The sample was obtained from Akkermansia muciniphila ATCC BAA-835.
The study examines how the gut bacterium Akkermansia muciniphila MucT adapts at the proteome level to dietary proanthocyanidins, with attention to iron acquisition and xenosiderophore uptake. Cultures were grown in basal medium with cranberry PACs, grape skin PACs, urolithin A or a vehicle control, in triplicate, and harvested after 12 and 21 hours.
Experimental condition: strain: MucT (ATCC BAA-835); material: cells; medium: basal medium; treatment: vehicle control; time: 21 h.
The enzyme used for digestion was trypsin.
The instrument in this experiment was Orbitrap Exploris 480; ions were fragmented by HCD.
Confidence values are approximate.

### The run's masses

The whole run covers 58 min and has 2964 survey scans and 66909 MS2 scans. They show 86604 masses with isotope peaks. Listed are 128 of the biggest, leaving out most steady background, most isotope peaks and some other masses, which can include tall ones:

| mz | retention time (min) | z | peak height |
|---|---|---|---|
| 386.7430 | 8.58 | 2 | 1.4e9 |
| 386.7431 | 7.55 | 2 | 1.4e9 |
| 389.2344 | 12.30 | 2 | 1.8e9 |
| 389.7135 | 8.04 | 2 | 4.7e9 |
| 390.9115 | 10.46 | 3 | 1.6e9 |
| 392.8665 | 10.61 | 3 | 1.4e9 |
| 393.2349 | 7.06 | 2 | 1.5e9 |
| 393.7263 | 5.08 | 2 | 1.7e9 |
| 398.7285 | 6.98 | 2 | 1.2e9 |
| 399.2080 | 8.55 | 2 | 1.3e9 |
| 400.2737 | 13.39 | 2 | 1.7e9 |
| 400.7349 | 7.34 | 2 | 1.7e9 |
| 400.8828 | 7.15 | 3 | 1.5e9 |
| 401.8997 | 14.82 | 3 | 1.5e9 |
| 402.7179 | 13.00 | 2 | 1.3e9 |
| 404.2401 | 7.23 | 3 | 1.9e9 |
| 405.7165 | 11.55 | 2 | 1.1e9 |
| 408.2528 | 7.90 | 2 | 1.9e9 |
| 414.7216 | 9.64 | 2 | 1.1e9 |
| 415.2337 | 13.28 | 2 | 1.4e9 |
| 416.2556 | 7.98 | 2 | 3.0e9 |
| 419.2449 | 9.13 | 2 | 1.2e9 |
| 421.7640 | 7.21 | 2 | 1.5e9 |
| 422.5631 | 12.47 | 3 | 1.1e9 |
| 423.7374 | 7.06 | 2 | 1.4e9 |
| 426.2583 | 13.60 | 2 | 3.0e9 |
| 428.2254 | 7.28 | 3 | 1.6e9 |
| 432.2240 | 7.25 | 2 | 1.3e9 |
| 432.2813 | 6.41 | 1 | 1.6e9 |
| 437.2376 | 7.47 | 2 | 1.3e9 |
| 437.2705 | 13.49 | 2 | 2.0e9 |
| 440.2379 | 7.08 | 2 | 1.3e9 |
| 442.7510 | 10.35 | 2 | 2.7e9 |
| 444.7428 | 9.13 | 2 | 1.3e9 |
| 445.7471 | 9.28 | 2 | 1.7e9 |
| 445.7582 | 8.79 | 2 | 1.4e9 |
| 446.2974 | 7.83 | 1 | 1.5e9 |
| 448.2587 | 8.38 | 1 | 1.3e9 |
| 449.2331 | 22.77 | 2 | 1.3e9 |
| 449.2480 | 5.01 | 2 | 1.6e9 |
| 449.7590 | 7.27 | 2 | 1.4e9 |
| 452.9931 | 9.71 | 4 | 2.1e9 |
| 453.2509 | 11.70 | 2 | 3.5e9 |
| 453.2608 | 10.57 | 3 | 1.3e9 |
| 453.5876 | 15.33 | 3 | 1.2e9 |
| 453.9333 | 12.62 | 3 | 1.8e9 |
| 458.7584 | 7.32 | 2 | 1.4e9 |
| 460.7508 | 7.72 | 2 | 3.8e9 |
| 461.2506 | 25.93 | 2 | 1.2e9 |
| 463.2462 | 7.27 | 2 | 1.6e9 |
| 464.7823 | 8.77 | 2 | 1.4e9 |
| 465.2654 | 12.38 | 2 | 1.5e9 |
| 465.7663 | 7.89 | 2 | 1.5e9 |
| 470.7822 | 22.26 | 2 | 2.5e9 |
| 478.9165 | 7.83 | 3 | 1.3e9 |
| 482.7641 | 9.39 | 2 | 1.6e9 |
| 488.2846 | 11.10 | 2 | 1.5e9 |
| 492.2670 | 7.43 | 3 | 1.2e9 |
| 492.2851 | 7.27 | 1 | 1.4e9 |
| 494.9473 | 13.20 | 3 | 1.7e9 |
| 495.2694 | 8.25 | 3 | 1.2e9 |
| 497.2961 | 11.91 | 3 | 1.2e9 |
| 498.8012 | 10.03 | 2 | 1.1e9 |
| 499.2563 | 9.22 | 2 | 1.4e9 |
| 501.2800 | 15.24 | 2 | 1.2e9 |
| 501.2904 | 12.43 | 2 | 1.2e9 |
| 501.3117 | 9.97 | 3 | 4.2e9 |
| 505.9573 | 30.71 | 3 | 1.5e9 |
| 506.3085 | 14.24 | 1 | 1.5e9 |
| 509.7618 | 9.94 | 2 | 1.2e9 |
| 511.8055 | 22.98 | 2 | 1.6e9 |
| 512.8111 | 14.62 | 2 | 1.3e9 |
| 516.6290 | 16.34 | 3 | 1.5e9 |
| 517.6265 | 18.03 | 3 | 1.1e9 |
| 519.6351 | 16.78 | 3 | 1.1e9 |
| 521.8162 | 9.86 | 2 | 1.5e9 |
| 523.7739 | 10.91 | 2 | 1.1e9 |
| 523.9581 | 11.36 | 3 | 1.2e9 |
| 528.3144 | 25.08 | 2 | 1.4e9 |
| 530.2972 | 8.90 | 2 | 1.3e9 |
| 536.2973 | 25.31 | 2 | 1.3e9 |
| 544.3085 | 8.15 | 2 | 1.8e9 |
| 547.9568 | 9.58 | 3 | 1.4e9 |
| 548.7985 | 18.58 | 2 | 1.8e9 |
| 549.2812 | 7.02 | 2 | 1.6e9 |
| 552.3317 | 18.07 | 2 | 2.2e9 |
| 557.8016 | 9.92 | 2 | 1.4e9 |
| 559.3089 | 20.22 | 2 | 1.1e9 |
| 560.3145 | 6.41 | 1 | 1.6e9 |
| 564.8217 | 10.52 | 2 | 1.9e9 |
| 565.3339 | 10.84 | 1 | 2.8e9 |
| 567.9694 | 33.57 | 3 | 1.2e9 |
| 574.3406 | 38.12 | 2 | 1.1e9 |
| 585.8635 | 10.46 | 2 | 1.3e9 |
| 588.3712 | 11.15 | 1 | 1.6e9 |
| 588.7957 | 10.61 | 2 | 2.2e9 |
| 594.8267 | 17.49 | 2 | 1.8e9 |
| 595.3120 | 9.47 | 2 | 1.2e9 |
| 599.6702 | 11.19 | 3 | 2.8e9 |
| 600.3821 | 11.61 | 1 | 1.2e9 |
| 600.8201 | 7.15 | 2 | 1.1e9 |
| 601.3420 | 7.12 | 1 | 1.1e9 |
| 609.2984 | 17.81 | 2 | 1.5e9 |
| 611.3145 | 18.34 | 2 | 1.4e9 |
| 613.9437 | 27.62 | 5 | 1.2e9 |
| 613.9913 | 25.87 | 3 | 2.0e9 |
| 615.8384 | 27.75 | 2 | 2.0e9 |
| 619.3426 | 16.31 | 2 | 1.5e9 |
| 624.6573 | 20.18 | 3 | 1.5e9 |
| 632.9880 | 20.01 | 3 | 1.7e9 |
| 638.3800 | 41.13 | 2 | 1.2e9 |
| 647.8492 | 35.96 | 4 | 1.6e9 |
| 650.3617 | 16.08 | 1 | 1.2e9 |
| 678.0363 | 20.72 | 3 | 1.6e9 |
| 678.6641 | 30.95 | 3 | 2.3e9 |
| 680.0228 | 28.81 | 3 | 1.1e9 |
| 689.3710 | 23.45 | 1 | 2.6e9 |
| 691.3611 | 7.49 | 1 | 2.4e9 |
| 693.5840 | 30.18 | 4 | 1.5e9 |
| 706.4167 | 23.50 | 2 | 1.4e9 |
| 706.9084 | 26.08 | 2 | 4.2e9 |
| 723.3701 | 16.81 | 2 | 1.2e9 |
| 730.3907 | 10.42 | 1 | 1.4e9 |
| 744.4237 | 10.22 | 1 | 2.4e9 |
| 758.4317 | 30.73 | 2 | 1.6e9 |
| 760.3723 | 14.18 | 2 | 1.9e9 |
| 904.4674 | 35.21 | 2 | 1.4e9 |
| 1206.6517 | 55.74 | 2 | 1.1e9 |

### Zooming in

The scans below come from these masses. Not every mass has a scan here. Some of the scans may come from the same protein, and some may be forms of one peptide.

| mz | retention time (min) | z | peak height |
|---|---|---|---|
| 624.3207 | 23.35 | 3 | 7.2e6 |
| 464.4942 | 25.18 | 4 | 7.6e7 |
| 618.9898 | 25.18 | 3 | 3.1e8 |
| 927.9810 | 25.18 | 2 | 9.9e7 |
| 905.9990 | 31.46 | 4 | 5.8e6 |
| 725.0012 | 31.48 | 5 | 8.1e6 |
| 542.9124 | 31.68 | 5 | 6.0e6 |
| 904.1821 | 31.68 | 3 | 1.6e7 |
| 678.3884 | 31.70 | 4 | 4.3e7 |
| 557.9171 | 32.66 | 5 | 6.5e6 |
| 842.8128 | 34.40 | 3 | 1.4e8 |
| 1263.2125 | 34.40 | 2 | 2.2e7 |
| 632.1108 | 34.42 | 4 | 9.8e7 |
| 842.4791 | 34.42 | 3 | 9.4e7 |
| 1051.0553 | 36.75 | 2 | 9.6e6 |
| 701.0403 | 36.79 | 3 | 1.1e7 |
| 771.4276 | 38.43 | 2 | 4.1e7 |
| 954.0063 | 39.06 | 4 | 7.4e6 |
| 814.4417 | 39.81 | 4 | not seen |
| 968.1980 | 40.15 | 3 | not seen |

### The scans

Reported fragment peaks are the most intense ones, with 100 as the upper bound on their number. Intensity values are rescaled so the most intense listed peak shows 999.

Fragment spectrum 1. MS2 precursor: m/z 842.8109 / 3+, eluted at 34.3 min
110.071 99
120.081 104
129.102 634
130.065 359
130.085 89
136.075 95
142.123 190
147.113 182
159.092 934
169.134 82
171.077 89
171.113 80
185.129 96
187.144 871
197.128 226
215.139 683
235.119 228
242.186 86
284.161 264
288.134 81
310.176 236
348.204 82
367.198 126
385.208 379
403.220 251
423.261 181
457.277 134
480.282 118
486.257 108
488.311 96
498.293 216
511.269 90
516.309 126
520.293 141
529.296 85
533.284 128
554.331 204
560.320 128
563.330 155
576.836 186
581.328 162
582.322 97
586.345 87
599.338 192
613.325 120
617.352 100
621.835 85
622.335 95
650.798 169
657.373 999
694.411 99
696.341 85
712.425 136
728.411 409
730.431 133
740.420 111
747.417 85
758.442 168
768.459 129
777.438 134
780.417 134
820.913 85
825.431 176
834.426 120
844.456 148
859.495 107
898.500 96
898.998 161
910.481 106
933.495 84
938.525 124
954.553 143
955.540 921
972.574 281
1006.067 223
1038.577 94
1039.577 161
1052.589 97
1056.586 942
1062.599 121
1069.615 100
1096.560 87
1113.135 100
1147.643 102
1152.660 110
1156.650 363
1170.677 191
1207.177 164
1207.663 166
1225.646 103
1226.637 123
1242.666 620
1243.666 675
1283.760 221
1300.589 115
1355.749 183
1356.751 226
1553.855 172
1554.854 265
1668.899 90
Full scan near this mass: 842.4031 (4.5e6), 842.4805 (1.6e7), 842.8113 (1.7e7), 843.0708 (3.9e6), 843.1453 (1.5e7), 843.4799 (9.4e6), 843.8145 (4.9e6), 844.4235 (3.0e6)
What each peak is: 147.113 = y1, 310.176 = y2, 423.261 = y3, 560.320 = y4, 657.373 = y5, 728.411 = y6, 955.540 = y8, 1056.586 = y9, 1242.666 = y10, 621.835 = y10++, 1355.749 = y11, 1553.855 = y13, 898.500 = y15++, 215.139 = b2, 403.220 = b4, 516.309 = b5, 617.352 = b6, 730.431 = b7, 972.574 = b9, 1170.677 = b11, 1283.760 = b12, 129.102 = y1-H2O, 130.085 = y1-NH3, 825.431 = y7-NH3, 1038.577 = y9-H2O, 1225.646 = y10-NH3, 613.325 = y10-NH3++, 1147.643 = y20-NH3++, 197.128 = b2-H2O, 284.161 = b3-H2O, 385.208 = b4-H2O, 498.293 = b5-H2O, 599.338 = b6-H2O, 712.425 = b7-H2O, 1152.660 = b11-H2O, 576.836 = b11-H2O++, 187.144 = a2, 488.311 = a5, 235.119 = int PH, 242.186 = int LK, 288.134 = int WT, 348.204 = int PHL, 457.277 = int TLKN, 511.269 = int PHLY, 110.071 = imm H, 136.075 = imm Y, 159.092 = imm W, 622.335 = y10++ isotope, 898.998 = y15++ isotope, 1039.577 = y9-H2O isotope, 1243.666 = y10 isotope, 1356.751 = y11 isotope, 1554.854 = y13 isotope
Possible peptides:
#1 ITSTLTLKNPTLWTLNAPHLYK at M+1 (prob. 80%)
Source protein: Glycoside hydrolase family 2 sugar binding (Amuc_0290, B2UMS6), if the peptide is right

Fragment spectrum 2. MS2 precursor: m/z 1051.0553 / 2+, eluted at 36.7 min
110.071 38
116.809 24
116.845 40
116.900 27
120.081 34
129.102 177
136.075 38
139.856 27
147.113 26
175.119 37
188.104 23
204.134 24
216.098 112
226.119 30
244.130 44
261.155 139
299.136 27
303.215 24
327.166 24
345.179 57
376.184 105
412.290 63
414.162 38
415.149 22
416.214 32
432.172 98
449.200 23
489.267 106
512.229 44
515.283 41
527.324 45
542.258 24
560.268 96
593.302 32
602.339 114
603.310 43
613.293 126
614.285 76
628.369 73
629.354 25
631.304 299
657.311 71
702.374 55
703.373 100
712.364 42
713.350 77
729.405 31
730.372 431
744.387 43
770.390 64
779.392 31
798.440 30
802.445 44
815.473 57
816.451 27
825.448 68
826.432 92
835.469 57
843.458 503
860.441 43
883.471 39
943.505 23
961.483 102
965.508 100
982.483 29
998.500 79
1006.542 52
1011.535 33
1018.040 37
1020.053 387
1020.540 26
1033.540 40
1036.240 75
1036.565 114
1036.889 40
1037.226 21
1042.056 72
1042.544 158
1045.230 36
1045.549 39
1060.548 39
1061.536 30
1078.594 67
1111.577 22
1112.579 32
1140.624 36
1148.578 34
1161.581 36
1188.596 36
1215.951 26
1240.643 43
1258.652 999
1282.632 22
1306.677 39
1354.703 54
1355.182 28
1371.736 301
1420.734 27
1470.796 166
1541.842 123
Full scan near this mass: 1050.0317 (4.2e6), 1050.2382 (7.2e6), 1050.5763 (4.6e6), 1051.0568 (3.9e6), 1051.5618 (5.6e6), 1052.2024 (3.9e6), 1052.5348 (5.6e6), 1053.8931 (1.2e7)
What each peak is: 147.113 = y1, 204.134 = y2, 261.155 = y3, 376.184 = y4, 489.267 = y5, 860.441 = y8, 961.483 = y9, 1060.548 = y10, 1258.652 = y12, 1371.736 = y13, 1470.796 = y14, 1541.842 = y15, 835.469 = y16++, 943.505 = y18++, 216.098 = b2, 432.172 = b4, 560.268 = b5, 631.304 = b6, 730.372 = b7, 843.458 = b8, 1140.624 = b11, 129.102 = y1-H2O, 244.130 = y3-NH3, 1240.643 = y12-H2O, 1354.703 = y13-NH3, 299.136 = b3-H2O, 414.162 = b4-H2O, 415.149 = b4-NH3, 542.258 = b5-H2O, 613.293 = b6-H2O, 712.364 = b7-H2O, 713.350 = b7-NH3, 825.448 = b8-H2O, 826.432 = b8-NH3, 188.104 = a2, 603.310 = a6, 702.374 = a7, 1042.056 = precursor-H2O++, 1042.544 = precursor-NH3++, 327.166 = int TDK-H2O, 345.179 = int TDK, 412.290 = int KAVI, 416.214 = int TDKA, 657.311 = int PTVTEE
Possible peptides:
#1 NTTDKAVIPTVTEEILDGGK (prob. 99%)
Source protein: Glycoside hydrolase family 2 sugar binding (Amuc_0290, B2UMS6)

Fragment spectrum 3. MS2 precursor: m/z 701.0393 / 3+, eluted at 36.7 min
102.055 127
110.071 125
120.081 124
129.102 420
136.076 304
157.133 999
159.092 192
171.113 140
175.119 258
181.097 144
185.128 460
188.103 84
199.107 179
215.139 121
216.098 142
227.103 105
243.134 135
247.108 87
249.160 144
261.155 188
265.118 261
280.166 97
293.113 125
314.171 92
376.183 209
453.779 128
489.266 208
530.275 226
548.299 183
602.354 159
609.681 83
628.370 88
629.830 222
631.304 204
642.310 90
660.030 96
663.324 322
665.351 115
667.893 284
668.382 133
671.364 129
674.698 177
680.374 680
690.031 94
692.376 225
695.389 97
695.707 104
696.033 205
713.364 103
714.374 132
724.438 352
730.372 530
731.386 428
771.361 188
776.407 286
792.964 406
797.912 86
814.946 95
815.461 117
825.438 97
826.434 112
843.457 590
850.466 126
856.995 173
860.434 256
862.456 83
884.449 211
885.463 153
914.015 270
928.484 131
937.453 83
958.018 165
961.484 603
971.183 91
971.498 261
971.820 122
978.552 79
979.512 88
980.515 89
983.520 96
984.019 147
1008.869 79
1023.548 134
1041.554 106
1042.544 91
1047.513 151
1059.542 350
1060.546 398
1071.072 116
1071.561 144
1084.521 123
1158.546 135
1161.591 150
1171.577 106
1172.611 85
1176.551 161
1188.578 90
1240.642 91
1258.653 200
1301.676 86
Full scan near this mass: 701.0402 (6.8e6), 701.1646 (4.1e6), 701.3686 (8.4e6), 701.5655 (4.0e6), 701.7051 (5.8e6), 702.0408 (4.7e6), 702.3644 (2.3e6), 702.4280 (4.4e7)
The same neutral mass as scan 2, at another charge and at about the same time. Shared peaks include that scan's b8, y3, y4, y5, y8, y9, y10 and y12.
What each peak is: 261.155 = y3, 376.183 = y4, 489.266 = y5, 602.354 = y6, 731.386 = y7, 860.434 = y8, 961.484 = y9, 1060.546 = y10, 1161.591 = y11, 1258.653 = y12, 629.830 = y12++, 216.098 = b2, 631.304 = b6, 730.372 = b7, 843.457 = b8, 1041.554 = b10, 129.102 = y1-H2O, 1042.544 = y10-H2O, 1240.642 = y12-H2O, 825.438 = b8-H2O, 826.434 = b8-NH3, 1023.548 = b10-H2O, 797.912 = b15-H2O++, 188.103 = a2, 815.461 = a8, 102.055 = imm E
Possible peptides:
#1 NTTDKAVIPTVTEEILDGGK (prob. 99%)
Source protein: Glycoside hydrolase family 2 sugar binding (Amuc_0290, B2UMS6)

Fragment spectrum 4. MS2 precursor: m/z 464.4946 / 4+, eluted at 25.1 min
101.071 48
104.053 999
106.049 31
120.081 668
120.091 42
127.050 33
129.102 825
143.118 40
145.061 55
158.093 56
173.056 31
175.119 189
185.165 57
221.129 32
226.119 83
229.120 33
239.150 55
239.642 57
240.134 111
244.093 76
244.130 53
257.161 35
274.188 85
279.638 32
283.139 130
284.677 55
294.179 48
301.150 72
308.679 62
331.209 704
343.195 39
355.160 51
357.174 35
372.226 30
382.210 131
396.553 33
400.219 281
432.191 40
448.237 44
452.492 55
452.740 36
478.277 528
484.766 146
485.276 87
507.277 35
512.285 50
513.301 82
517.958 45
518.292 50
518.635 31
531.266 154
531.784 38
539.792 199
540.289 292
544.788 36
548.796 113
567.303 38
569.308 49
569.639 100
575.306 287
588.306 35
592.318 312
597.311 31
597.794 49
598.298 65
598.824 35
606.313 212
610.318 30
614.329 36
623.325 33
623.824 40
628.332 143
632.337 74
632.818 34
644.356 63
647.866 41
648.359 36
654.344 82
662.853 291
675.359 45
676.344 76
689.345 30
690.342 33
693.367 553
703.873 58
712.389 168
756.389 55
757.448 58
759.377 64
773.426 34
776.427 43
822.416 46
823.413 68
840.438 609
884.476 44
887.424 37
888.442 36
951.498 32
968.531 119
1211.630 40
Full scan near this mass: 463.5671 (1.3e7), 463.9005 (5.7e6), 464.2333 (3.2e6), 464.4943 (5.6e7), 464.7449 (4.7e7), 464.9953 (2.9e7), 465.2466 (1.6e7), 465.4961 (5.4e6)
What each peak is: 175.119 = y1, 274.188 = y2, 331.209 = y3, 478.277 = y4, 239.642 = y4++, 592.318 = y5, 693.367 = y6, 840.438 = y7, 968.531 = y8, 484.766 = y8++, 548.796 = y9++, 1211.630 = y10, 606.313 = y10++, 662.853 = y11++, 712.389 = y12++, 776.427 = y13++, 517.958 = y13+++, 575.306 = y15+++, 432.191 = b4, 531.266 = b5, 759.377 = b7, 887.424 = b8, 689.345 = b12++, 158.093 = y1-NH3, 257.161 = y2-NH3, 675.359 = y6-H2O, 676.344 = y6-NH3, 822.416 = y7-H2O, 823.413 = y7-NH3, 951.498 = y8-NH3, 539.792 = y9-H2O++, 540.289 = y9-NH3++, 597.311 = y10-H2O++, 597.794 = y10-NH3++, 654.344 = y11-NH3++, 703.873 = y12-NH3++, 623.325 = b11-H2O++, 145.061 = int GD-CO, 173.056 = int GD, 229.120 = int ID, 244.093 = int DQ, 244.130 = int DK, 301.150 = int GDK, 343.195 = int DKV, 357.174 = int IDQ, 400.219 = int GDKV, 101.071 = imm Q, 104.053 = imm M, 120.081 = imm F, 518.292 = y13+++ isotope, 598.298 = y10-NH3++ isotope, 623.824 = b11-H2O++ isotope
Possible peptides:
#1 MGDKVIDQKFTNFGVR (prob. 99%)
Source protein: Glycoside hydrolase family 2 sugar binding (Amuc_0290, B2UMS6)

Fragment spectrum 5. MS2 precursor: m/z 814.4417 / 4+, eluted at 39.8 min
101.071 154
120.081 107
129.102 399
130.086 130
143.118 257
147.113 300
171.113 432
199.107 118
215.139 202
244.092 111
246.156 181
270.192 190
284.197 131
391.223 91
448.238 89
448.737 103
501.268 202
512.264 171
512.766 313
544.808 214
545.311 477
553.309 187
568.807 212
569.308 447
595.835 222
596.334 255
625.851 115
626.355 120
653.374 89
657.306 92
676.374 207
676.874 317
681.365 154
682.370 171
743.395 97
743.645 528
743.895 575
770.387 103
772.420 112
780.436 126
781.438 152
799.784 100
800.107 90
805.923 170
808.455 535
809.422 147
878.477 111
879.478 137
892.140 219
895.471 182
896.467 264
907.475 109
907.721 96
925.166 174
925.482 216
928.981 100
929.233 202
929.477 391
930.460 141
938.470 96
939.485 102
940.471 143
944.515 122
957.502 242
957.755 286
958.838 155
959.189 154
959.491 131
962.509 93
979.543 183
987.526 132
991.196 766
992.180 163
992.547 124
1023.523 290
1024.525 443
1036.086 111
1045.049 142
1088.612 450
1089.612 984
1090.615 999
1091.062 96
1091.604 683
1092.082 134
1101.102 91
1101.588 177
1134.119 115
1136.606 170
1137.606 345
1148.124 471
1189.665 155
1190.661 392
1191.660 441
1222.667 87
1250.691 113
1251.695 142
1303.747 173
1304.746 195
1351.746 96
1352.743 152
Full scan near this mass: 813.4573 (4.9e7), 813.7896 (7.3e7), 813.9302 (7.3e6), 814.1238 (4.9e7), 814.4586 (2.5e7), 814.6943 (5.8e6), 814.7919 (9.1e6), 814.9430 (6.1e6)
What each peak is: 147.113 = y1, 501.268 = y5, 743.395 = y7, 809.422 = y16++, 171.113 = b2, 284.197 = b3, 1191.660 = b24++, 129.102 = y1-H2O, 130.086 = y1-NH3, 1092.082 = y22-H2O++, 143.118 = a2
Possible peptides:
#1 AVIPTVTEEILDGGKIVASTTTKGEEIPAGEK at M+1 (prob. 90%)
Source protein: Glycoside hydrolase family 2 sugar binding (Amuc_0290, B2UMS6)

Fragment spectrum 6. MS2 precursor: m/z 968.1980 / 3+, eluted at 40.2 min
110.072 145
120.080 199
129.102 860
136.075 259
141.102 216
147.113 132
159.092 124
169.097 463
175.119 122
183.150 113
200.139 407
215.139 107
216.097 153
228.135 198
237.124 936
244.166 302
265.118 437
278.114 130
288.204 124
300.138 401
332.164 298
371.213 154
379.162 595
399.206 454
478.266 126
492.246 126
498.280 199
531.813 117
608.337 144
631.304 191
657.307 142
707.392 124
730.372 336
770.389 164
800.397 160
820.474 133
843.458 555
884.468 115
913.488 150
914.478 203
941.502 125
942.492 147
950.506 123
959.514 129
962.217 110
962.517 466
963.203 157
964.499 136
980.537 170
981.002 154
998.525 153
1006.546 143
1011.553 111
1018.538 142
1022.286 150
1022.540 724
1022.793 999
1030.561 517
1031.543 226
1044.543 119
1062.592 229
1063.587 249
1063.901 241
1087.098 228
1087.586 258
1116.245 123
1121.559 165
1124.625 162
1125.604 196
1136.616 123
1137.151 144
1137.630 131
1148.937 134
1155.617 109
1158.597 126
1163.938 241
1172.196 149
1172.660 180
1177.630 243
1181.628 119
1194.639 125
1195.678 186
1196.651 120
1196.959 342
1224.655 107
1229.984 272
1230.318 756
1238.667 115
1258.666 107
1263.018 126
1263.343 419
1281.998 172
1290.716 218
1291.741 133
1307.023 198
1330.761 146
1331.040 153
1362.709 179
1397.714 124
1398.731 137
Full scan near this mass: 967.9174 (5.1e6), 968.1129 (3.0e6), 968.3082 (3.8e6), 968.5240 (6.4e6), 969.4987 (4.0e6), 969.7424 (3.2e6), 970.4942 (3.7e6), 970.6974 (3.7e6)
Relative to scan 3, this peptide measures about 801.48 Da heavier. The peaks in common include that scan's b2, b6, b7 and b8. Moved by the same mass, divided by the ion's charge: scan 3's y5 to 1290.716 (y13 here), y12++ to 1030.561 (y20++ here).
What each peak is: 147.113 = y1, 707.392 = y7, 820.474 = y8, 531.813 = y11++, 1177.630 = y12, 1290.716 = y13, 1030.561 = y20++, 1087.098 = y21++, 1136.616 = y22++, 216.097 = b2, 631.304 = b6, 730.372 = b7, 843.458 = b8, 129.102 = y1-H2O, 1224.655 = b12-NH3, 962.517 = precursor-NH3+++
Possible peptides:
#1 NTTDKAVIPTVTEEILDGGKIVASTTTK (prob. 90%)
Source protein: Glycoside hydrolase family 2 sugar binding (Amuc_0290, B2UMS6)

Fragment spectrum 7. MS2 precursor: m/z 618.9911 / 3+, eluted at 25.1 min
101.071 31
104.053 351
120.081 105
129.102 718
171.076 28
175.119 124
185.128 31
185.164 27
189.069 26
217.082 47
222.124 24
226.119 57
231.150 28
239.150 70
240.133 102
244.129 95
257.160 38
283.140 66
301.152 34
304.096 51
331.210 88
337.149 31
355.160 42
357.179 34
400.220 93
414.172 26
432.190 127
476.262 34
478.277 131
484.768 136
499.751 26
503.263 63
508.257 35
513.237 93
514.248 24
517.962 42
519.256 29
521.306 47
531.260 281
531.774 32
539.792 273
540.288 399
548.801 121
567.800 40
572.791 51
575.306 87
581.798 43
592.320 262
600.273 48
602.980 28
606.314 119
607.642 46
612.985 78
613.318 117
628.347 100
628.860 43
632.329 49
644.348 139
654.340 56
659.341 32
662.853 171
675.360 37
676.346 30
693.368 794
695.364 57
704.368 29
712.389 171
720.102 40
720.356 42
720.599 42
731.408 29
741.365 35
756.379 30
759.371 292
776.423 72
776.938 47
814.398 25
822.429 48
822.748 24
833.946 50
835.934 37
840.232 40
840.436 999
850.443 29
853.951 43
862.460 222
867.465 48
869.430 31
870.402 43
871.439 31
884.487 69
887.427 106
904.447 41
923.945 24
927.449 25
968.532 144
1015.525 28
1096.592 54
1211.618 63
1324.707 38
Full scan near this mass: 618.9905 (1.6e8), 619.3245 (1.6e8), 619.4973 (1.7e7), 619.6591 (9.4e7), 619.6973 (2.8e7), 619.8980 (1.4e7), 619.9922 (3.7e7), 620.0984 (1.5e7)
The same neutral mass as scan 4, at another charge and at about the same time. The peaks in common include scan 4's y8++, y9++, y10, y10++, y11++, y12++, y13+++ and y15+++.
What each peak is: 175.119 = y1, 331.210 = y3, 478.277 = y4, 592.320 = y5, 693.368 = y6, 840.436 = y7, 968.532 = y8, 484.768 = y8++, 1096.592 = y9, 548.801 = y9++, 1211.618 = y10, 606.314 = y10++, 1324.707 = y11, 662.853 = y11++, 712.389 = y12++, 517.962 = y13+++, 833.946 = y14++, 862.460 = y15++, 575.306 = y15+++, 189.069 = b2, 304.096 = b3, 432.190 = b4, 531.260 = b5, 644.348 = b6, 759.371 = b7, 887.427 = b8, 1015.525 = b9, 581.798 = b10++, 632.329 = b11++, 257.160 = y2-NH3, 675.360 = y6-H2O, 676.346 = y6-NH3, 822.429 = y7-H2O, 476.262 = y8-NH3++, 539.792 = y9-H2O++, 540.288 = y9-NH3++, 654.340 = y11-NH3++, 853.951 = y15-NH3++, 741.365 = b7-H2O, 869.430 = b8-H2O, 870.402 = b8-NH3, 499.751 = b9-NH3++, 572.791 = b10-H2O++, 503.263 = a5, 612.985 = precursor-H2O+++, 613.318 = precursor-NH3+++, 244.129 = int DK, 301.152 = int GDK, 357.179 = int IDQ, 400.220 = int GDKV, 519.256 = int DQKF, 101.071 = imm Q, 104.053 = imm M, 120.081 = imm F
Possible peptides:
#1 MGDKVIDQKFTNFGVR (prob. 99%)
Source protein: Glycoside hydrolase family 2 sugar binding (Amuc_0290, B2UMS6)

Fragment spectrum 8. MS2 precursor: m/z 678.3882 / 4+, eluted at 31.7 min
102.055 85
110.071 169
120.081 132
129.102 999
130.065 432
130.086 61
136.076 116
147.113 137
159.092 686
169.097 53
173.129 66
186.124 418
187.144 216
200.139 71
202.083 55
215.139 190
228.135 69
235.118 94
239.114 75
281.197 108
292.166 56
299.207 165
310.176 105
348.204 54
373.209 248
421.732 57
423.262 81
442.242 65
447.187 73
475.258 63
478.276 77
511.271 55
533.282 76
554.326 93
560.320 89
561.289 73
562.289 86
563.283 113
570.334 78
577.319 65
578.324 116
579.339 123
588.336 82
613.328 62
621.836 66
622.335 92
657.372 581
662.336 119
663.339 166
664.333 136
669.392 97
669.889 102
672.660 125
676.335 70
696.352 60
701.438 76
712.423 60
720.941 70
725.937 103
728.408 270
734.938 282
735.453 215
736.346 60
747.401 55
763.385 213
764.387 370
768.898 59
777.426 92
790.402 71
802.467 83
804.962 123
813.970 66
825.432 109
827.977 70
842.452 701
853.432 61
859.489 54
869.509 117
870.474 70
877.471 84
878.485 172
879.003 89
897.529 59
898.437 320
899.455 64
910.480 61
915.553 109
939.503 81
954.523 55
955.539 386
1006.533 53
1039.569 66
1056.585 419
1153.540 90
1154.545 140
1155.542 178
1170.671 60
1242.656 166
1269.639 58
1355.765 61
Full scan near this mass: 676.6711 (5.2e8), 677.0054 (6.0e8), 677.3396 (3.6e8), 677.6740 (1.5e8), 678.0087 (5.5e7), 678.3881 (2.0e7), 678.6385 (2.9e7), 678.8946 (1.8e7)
What each peak is: 147.113 = y1, 310.176 = y2, 423.262 = y3, 560.320 = y4, 657.372 = y5, 728.408 = y6, 842.452 = y7, 421.732 = y7++, 955.539 = y8, 478.276 = y8++, 1056.585 = y9, 1242.656 = y10, 621.836 = y10++, 777.426 = y13++, 186.124 = b2, 299.207 = b3, 588.336 = b6, 802.467 = b8, 915.553 = b9, 734.938 = b14++, 827.977 = b15++, 129.102 = y1-H2O, 130.086 = y1-NH3, 292.166 = y2-H2O, 825.432 = y7-NH3, 1039.569 = y9-NH3, 613.328 = y10-NH3++, 169.097 = b2-NH3, 281.197 = b3-H2O, 897.529 = b9-H2O, 669.392 = b13-H2O++, 669.889 = b13-NH3++, 725.937 = b14-H2O++, 869.509 = b16-H2O++, 1355.765 = precursor++, 187.144 = int IT-CO, 200.139 = int LN-CO, 215.139 = int IT, 228.135 = int LN, 235.118 = int PH, 348.204 = int PHL, 110.071 = imm H, 136.076 = imm Y, 159.092 = imm W, 622.335 = y10++ isotope
Possible peptides:
#1 GKITSTLTLKNPTLWTLNAPHLYK (prob. 99%)
Source protein: Glycoside hydrolase family 2 sugar binding (Amuc_0290, B2UMS6)

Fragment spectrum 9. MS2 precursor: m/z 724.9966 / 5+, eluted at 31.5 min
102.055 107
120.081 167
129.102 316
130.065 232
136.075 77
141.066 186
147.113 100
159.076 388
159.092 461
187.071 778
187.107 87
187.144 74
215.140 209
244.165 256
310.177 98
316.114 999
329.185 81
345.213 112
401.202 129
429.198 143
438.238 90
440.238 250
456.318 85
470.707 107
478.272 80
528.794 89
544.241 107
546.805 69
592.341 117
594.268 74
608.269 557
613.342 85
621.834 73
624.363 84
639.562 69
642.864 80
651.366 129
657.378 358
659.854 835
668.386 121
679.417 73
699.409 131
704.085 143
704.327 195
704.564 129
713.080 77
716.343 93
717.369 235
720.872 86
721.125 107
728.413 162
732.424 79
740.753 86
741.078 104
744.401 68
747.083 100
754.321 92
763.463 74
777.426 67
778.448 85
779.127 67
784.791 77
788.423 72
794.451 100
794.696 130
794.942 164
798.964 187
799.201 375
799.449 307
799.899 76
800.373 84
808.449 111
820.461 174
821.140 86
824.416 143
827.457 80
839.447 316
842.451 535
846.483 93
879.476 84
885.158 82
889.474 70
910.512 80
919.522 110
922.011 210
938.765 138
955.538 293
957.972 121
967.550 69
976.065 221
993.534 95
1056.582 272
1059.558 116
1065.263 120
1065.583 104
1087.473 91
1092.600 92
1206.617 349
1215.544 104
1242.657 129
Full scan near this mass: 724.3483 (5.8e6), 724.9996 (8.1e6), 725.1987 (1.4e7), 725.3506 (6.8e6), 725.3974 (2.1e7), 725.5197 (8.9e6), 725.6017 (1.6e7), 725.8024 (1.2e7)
Relative to scan 8, the neutral mass is about 910.42 Da heavier. Shared peaks include that scan's y6, y7, y8, y8++, y9, y10, y10++ and y13++.
What each peak is: 147.113 = y1, 310.177 = y2, 657.378 = y5, 329.185 = y5++, 728.413 = y6, 842.451 = y7, 955.538 = y8, 478.272 = y8++, 1056.582 = y9, 528.794 = y9++, 1242.657 = y10, 621.834 = y10++, 777.426 = y13++, 187.071 = b2, 316.114 = b3, 429.198 = b4, 889.474 = b25+++, 129.102 = y1-H2O, 159.076 = a2, 401.202 = a4, 456.318 = int LTLK, 102.055 = imm E, 136.075 = imm Y, 159.092 = imm W
Possible peptides:
#1 GEEIPAGEKGKITSTLTLKNPTLWTLNAPHLYK (prob. 90%)
Source protein: Glycoside hydrolase family 2 sugar binding (Amuc_0290, B2UMS6)

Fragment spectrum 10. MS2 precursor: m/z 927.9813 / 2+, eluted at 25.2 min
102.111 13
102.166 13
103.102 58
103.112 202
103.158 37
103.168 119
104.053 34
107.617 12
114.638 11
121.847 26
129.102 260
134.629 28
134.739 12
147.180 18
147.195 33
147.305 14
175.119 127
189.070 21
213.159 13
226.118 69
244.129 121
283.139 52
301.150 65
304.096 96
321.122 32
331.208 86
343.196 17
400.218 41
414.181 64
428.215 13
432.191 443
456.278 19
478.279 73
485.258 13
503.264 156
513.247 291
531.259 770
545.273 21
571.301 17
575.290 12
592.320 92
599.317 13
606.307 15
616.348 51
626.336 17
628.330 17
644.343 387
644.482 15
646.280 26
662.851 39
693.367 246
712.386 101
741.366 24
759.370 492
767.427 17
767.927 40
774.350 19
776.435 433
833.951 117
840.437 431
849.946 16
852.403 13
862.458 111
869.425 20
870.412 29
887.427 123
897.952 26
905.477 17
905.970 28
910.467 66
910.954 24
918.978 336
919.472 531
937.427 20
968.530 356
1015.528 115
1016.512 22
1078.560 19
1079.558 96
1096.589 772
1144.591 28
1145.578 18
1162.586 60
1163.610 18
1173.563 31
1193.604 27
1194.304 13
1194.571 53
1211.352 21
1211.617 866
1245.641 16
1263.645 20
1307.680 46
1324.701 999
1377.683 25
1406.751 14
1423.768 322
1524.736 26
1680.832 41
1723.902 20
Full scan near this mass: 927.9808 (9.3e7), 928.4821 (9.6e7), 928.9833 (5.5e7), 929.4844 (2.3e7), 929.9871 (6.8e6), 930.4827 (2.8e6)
Same neutral mass as scan 4, at another charge and at about the same time. Shared peaks include that scan's y6, y7, y8, y10, y10++, y11++, y12++ and y13++.
What each peak is: 175.119 = y1, 331.208 = y3, 478.279 = y4, 592.320 = y5, 693.367 = y6, 840.437 = y7, 968.530 = y8, 1096.589 = y9, 1211.617 = y10, 606.307 = y10++, 1324.701 = y11, 662.851 = y11++, 1423.768 = y12, 712.386 = y12++, 776.435 = y13++, 833.951 = y14++, 1723.902 = y15, 862.458 = y15++, 189.070 = b2, 304.096 = b3, 432.191 = b4, 531.259 = b5, 644.343 = b6, 759.370 = b7, 887.427 = b8, 1015.528 = b9, 1162.586 = b10, 1263.645 = b11, 1377.683 = b12, 1524.736 = b13, 1680.832 = b15, 575.290 = y5-NH3, 1079.558 = y9-NH3, 1193.604 = y10-H2O, 1307.680 = y11-NH3, 1406.751 = y12-NH3, 767.427 = y13-H2O++, 767.927 = y13-NH3++, 414.181 = b4-H2O, 513.247 = b5-H2O, 626.336 = b6-H2O, 741.366 = b7-H2O, 869.425 = b8-H2O, 1144.591 = b10-H2O, 1245.641 = b11-H2O, 503.264 = a5, 616.348 = a6, 918.978 = precursor-H2O++, 919.472 = precursor-NH3++, 213.159 = int VI, 244.129 = int DK, 301.150 = int GDK, 343.196 = int DKV, 400.218 = int GDKV, 456.278 = int DKVI, 104.053 = imm M
Possible peptides:
#1 MGDKVIDQKFTNFGVR (prob. 99%)
Source protein: Glycoside hydrolase family 2 sugar binding (Amuc_0290, B2UMS6)

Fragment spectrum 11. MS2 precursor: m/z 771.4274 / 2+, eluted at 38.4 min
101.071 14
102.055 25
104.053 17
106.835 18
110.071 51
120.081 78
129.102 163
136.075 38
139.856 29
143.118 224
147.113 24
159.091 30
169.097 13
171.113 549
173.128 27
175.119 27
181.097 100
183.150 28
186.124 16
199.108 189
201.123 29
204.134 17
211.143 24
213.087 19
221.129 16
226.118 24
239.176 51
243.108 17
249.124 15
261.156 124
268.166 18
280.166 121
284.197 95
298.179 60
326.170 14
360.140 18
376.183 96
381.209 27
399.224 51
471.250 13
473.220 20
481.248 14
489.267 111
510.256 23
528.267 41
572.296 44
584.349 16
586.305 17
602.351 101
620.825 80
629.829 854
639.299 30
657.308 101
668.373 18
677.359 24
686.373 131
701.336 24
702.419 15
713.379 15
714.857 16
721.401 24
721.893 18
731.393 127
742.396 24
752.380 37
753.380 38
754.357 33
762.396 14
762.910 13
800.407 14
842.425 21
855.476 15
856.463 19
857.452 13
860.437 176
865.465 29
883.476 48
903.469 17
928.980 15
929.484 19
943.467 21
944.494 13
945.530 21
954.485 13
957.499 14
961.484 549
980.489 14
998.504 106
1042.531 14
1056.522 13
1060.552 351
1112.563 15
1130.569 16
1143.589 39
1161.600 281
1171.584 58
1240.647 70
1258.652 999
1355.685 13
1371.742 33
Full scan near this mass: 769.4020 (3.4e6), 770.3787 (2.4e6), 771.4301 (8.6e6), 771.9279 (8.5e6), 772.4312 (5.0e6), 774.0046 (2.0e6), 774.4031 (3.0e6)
Relative to scan 2, this peptide measures about 559.26 Da lighter. Shared peaks include scan 2's y3, y4, y5, y8, y9, y10, y12 and y13. Shifted by that mass: that scan's b7 to 171.113 (b2 here), b8 to 284.197 (b3 here).
What each peak is: 147.113 = y1, 204.134 = y2, 261.156 = y3, 376.183 = y4, 489.267 = y5, 602.351 = y6, 731.393 = y7, 860.437 = y8, 961.484 = y9, 481.248 = y9++, 1060.552 = y10, 1161.600 = y11, 1258.652 = y12, 629.829 = y12++, 1371.742 = y13, 686.373 = y13++, 171.113 = b2, 284.197 = b3, 129.102 = y1-H2O, 186.124 = y2-H2O, 713.379 = y7-H2O, 842.425 = y8-H2O, 943.467 = y9-H2O, 1143.589 = y11-H2O, 572.296 = y11-H2O++, 1240.647 = y12-H2O, 620.825 = y12-H2O++, 143.118 = a2, 762.910 = precursor-NH3++, 173.128 = int TV-CO, 181.097 = int PT-H2O, 183.150 = int IP-CO, 199.108 = int PT, 201.123 = int TV, 211.143 = int IP, 280.166 = int PTV-H2O, 298.179 = int PTV, 360.140 = int TEE, 399.224 = int PTVT, 528.267 = int PTVTE, 657.308 = int PTVTEE, 102.055 = imm E
Possible peptides:
#1 AVIPTVTEEILDGGK (prob. 99%)
Source protein: Glycoside hydrolase family 2 sugar binding (Amuc_0290, B2UMS6)

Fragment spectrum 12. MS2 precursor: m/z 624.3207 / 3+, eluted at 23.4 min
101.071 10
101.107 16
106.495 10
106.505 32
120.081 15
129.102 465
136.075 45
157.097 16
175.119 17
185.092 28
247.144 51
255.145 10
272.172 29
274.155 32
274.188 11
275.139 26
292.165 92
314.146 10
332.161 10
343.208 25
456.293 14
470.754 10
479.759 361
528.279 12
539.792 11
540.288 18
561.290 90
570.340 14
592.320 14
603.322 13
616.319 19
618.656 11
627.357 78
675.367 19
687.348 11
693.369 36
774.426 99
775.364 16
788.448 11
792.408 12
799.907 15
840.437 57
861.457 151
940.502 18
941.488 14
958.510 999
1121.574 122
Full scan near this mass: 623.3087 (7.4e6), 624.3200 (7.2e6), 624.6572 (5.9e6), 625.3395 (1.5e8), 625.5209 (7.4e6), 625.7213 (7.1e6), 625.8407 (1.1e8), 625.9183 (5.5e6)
Relative to scan 7, this peptide measures about 15.99 Da heavier. Recurring here: that scan's y1, y5, y6 and y7. Moved by the same mass: that scan's b7 to 775.364.
What each peak is: 175.119 = y1, 274.188 = y2, 592.320 = y5, 693.369 = y6, 840.437 = y7, 775.364 = b7, 539.792 = y9-H2O++, 540.288 = y9-NH3++, 101.071 = imm Q, 101.107 = imm K, 120.081 = imm F
Possible peptides:
#1 M(ox)GDKVIDQKFTNFGVR (prob. 90%)
Source protein: Glycoside hydrolase family 2 sugar binding (Amuc_0290, B2UMS6)

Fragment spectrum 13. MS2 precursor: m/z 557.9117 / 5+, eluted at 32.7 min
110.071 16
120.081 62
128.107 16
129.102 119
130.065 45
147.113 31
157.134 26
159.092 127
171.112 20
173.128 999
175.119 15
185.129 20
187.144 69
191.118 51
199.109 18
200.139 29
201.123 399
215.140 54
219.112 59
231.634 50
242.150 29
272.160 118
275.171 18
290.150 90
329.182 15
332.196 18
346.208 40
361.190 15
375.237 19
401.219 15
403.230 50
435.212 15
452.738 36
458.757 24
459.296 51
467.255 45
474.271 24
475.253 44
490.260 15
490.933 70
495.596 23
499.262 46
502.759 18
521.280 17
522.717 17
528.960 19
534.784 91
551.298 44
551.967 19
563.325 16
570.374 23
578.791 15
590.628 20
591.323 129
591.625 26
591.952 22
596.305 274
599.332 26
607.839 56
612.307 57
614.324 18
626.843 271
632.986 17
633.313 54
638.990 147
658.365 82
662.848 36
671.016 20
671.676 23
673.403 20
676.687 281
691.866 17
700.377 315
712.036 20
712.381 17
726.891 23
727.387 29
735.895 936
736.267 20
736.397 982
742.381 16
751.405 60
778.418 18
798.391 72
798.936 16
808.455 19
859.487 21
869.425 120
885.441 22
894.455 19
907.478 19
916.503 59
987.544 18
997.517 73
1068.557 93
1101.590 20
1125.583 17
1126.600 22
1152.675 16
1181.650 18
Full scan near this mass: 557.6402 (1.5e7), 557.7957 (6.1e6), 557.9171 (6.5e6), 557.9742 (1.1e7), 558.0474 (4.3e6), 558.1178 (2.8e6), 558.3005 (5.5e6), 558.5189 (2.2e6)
What each peak is: 147.113 = y1, 916.503 = y7, 458.757 = y7++, 987.544 = y8, 1101.590 = y9, 551.298 = y9++, 607.839 = y10++, 658.365 = y11++, 751.405 = y12++, 215.140 = b2, 129.102 = y1-H2O, 798.936 = y13-H2O++, 599.332 = b6-H2O, 1181.650 = b21-H2O++, 187.144 = a2, 110.071 = imm H, 159.092 = imm W
Possible peptides:
#1 ITSTLTLKN(deam)PTLWTLNAPHLYKMK (prob. 75%)
#2 ITSTLTLKNPTLWTLNAPHLYKMK at M+1 (prob. 15%)
Source protein: Glycoside hydrolase family 2 sugar binding (Amuc_0290, B2UMS6)

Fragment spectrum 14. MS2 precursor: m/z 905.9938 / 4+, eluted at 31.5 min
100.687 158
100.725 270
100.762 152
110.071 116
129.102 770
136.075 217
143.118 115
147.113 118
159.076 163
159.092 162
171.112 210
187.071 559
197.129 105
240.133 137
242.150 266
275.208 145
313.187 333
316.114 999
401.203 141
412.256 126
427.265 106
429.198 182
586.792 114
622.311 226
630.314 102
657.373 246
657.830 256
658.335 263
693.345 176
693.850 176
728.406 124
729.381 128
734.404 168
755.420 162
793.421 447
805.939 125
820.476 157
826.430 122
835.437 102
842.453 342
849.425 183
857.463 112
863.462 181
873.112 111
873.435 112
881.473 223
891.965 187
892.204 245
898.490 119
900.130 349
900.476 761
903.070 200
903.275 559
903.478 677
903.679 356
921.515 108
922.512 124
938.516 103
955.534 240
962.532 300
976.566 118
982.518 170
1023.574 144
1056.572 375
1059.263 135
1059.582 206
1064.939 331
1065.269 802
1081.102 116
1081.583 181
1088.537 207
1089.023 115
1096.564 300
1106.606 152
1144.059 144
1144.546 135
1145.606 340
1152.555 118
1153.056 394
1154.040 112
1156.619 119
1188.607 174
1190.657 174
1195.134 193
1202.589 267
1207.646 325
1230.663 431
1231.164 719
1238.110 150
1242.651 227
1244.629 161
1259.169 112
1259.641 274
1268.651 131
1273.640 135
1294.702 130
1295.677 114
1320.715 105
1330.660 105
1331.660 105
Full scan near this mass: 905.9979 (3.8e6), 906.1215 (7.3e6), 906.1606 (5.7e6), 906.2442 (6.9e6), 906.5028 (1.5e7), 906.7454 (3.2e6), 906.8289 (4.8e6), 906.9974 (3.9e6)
Same neutral mass as scan 9, at another charge and at about the same time. Shared peaks include that scan's b4, y1, y5, y6, y7, y8, y9 and y10.
What each peak is: 147.113 = y1, 657.373 = y5, 728.406 = y6, 842.453 = y7, 955.534 = y8, 1056.572 = y9, 1242.651 = y10, 898.490 = y15++, 1064.939 = y29+++, 187.071 = b2, 316.114 = b3, 429.198 = b4, 1096.564 = b11, 129.102 = y1-H2O, 938.516 = y8-NH3, 159.076 = a2, 401.203 = a4, 110.071 = imm H, 136.075 = imm Y, 159.092 = imm W, 1065.269 = y29+++ isotope
Possible peptides:
#1 GEEIPAGEKGKITSTLTLKNPTLWTLNAPHLYK (prob. 90%)
Source protein: Glycoside hydrolase family 2 sugar binding (Amuc_0290, B2UMS6)

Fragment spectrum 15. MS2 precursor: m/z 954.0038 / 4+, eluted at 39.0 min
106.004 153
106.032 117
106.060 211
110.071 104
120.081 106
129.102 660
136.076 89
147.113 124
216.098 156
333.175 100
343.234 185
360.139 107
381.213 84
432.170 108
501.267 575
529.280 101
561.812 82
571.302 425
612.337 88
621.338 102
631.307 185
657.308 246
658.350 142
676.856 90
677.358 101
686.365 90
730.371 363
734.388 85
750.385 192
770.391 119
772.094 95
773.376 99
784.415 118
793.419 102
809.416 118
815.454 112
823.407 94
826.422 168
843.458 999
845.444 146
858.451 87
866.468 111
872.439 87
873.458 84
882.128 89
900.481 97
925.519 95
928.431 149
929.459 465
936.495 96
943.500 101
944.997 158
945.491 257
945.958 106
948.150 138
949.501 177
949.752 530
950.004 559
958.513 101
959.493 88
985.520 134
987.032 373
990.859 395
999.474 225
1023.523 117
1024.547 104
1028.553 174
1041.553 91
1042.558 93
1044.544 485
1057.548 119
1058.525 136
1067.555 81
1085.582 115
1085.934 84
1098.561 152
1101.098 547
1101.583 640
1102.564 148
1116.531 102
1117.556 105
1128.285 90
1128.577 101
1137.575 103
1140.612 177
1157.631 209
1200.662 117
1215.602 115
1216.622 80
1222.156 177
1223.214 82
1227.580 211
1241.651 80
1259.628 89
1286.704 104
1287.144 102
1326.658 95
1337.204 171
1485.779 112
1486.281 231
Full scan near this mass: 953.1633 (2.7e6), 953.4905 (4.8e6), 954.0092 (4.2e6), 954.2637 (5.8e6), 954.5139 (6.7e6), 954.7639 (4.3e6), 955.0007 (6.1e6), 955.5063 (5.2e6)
Against scan 6, this peptide measures about 910.41 Da heavier. Shared peaks include that scan's b2, b6, b7, b8 and y1. Moved by the same mass, divided by the ion's charge: that scan's y11++ to 987.032 (y20++ here), y20++ to 1485.779 (y29++ here).
What each peak is: 147.113 = y1, 333.175 = y3, 501.267 = y5, 872.439 = y8, 929.459 = y9, 1057.548 = y10, 529.280 = y10++, 1259.628 = y12, 809.416 = y16++, 958.513 = y19++, 987.032 = y20++, 658.350 = y20+++, 1044.544 = y21++, 1101.098 = y22++, 734.388 = y22+++, 1157.631 = y23++, 772.094 = y23+++, 1222.156 = y24++, 1337.204 = y26++, 1485.779 = y29++, 990.859 = y29+++, 1028.553 = y30+++, 216.098 = b2, 432.170 = b4, 631.307 = b6, 730.371 = b7, 843.458 = b8, 1041.553 = b10, 1140.612 = b11, 1241.651 = b12, 621.338 = b12++, 750.385 = b14++, 949.501 = b18++, 129.102 = y1-H2O, 950.004 = y19-NH3++, 826.422 = b8-NH3, 1024.547 = b10-NH3, 561.812 = b11-H2O++, 612.337 = b12-H2O++, 676.856 = b13-H2O++, 677.358 = b13-NH3++, 949.752 = precursor-NH3++++, 360.139 = int TEE, 657.308 = int PTVTEE, 1042.558 = b10 isotope, 1486.281 = y29++ isotope
Possible peptides:
#1 NTTDKAVIPTVTEEILDGGKIVASTTTKGEEIPAGEK (prob. 99%)
Source protein: Glycoside hydrolase family 2 sugar binding (Amuc_0290, B2UMS6)
Likely interfering peptide: ALGLDLVEVAGNADPPVCR (2+), giving 571.302 = y5, 928.431 = y9, 999.474 = y10, 1227.580 = y12

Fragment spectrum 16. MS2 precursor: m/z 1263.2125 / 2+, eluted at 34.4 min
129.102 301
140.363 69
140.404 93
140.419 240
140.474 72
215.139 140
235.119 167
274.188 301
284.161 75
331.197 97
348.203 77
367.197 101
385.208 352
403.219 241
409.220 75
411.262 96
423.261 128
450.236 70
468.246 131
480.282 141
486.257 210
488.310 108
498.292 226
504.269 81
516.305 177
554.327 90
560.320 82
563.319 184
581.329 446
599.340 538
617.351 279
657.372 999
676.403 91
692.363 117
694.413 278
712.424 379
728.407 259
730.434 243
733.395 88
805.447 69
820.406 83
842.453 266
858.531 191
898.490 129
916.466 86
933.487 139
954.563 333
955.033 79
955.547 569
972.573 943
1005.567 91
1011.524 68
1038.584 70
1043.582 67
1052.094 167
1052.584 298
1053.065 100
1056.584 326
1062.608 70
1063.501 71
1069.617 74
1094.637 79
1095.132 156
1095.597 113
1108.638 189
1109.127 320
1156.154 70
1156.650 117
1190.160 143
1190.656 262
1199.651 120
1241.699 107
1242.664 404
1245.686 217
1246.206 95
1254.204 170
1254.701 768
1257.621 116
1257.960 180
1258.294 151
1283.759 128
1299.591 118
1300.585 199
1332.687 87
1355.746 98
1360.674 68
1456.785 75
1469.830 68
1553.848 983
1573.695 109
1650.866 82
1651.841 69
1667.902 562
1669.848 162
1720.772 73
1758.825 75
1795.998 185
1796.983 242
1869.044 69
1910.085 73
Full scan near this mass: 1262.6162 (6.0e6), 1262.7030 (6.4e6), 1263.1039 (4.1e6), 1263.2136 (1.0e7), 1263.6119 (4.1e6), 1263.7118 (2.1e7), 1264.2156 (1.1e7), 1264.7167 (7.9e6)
Relative to scan 8, the neutral mass is about 185.11 Da lighter. Shared peaks include that scan's y3, y4, y5, y6, y7, y8, y9 and y10. Shifted by that mass: scan 8's b6 to 403.219 (b4 here), b8 to 617.351 (b6 here), b9 to 730.434 (b7 here).
What each peak is: 423.261 = y3, 560.320 = y4, 657.372 = y5, 728.407 = y6, 842.453 = y7, 955.547 = y8, 1056.584 = y9, 1242.664 = y10, 1355.746 = y11, 1456.785 = y12, 1553.848 = y13, 1667.902 = y14, 1795.998 = y15, 898.490 = y15++, 955.033 = y16++, 1005.567 = y17++, 1156.154 = y20++, 215.139 = b2, 403.219 = b4, 516.305 = b5, 617.351 = b6, 730.434 = b7, 858.531 = b8, 972.573 = b9, 1069.617 = b10, 1283.759 = b12, 1469.830 = b13, 1869.044 = b17, 1052.094 = b19++, 1108.638 = b20++, 1190.160 = b21++, 129.102 = y1-H2O, 1038.584 = y9-H2O, 1650.866 = y14-NH3, 284.161 = b3-H2O, 385.208 = b4-H2O, 498.292 = b5-H2O, 599.340 = b6-H2O, 712.424 = b7-H2O, 954.563 = b9-H2O, 1043.582 = b19-NH3++, 488.310 = a5, 1254.204 = precursor-H2O++, 1254.701 = precursor-NH3++, 235.119 = int PH, 348.203 = int PHL, 1156.650 = y20++ isotope, 1190.656 = b21++ isotope
Possible peptides:
#1 ITSTLTLKNPTLWTLNAPHLYK (prob. 99%)
Source protein: Glycoside hydrolase family 2 sugar binding (Amuc_0290, B2UMS6)

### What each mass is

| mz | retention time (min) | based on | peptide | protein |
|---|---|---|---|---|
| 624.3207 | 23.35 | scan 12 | M(ox)GDKVIDQKFTNFGVR | Glycoside hydrolase family 2 sugar binding (B2UMS6) |
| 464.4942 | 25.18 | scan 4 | MGDKVIDQKFTNFGVR | Glycoside hydrolase family 2 sugar binding (B2UMS6) |
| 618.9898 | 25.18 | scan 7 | MGDKVIDQKFTNFGVR | Glycoside hydrolase family 2 sugar binding (B2UMS6) |
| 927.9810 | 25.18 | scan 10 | MGDKVIDQKFTNFGVR | Glycoside hydrolase family 2 sugar binding (B2UMS6) |
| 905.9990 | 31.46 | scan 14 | GEEIPAGEKGKITSTLTLKNPTLWTLNAPHLYK | Glycoside hydrolase family 2 sugar binding (B2UMS6) |
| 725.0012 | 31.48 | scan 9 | GEEIPAGEKGKITSTLTLKNPTLWTLNAPHLYK | Glycoside hydrolase family 2 sugar binding (B2UMS6) |
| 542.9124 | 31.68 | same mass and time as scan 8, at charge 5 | GKITSTLTLKNPTLWTLNAPHLYK | Glycoside hydrolase family 2 sugar binding (B2UMS6) |
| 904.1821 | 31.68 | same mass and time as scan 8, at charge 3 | GKITSTLTLKNPTLWTLNAPHLYK | Glycoside hydrolase family 2 sugar binding (B2UMS6) |
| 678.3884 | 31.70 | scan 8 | GKITSTLTLKNPTLWTLNAPHLYK | Glycoside hydrolase family 2 sugar binding (B2UMS6) |
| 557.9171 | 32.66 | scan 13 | ITSTLTLKN(deam)PTLWTLNAPHLYKMK (uncertain) | Glycoside hydrolase family 2 sugar binding (B2UMS6) |
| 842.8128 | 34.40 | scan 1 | ITSTLTLKNPTLWTLNAPHLYK at M+1 (uncertain) | Glycoside hydrolase family 2 sugar binding (B2UMS6), if the peptide is right |
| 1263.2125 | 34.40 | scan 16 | ITSTLTLKNPTLWTLNAPHLYK | Glycoside hydrolase family 2 sugar binding (B2UMS6) |
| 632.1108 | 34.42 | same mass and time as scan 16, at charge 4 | ITSTLTLKNPTLWTLNAPHLYK | Glycoside hydrolase family 2 sugar binding (B2UMS6) |
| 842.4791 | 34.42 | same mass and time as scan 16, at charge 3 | ITSTLTLKNPTLWTLNAPHLYK | Glycoside hydrolase family 2 sugar binding (B2UMS6) |
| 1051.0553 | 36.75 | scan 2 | NTTDKAVIPTVTEEILDGGK | Glycoside hydrolase family 2 sugar binding (B2UMS6) |
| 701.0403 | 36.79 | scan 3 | NTTDKAVIPTVTEEILDGGK | Glycoside hydrolase family 2 sugar binding (B2UMS6) |
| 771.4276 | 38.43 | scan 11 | AVIPTVTEEILDGGK | Glycoside hydrolase family 2 sugar binding (B2UMS6) |
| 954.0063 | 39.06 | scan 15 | NTTDKAVIPTVTEEILDGGKIVASTTTKGEEIPAGEK | Glycoside hydrolase family 2 sugar binding (B2UMS6) |
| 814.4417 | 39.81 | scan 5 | AVIPTVTEEILDGGKIVASTTTKGEEIPAGEK at M+1 | Glycoside hydrolase family 2 sugar binding (B2UMS6) |
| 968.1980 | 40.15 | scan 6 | NTTDKAVIPTVTEEILDGGKIVASTTTK | Glycoside hydrolase family 2 sugar binding (B2UMS6) |

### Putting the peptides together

- Scans 2, 3, 4, 5, 6, 7, 8, 9, 10, 11, 12, 13, 14, 15 and 16: 10 peptides of Glycoside hydrolase family 2 sugar binding (Amuc_0290, B2UMS6). These scans cover residues 366-428 and 433-448 of its 986 residues. Scan 1 may belong here too.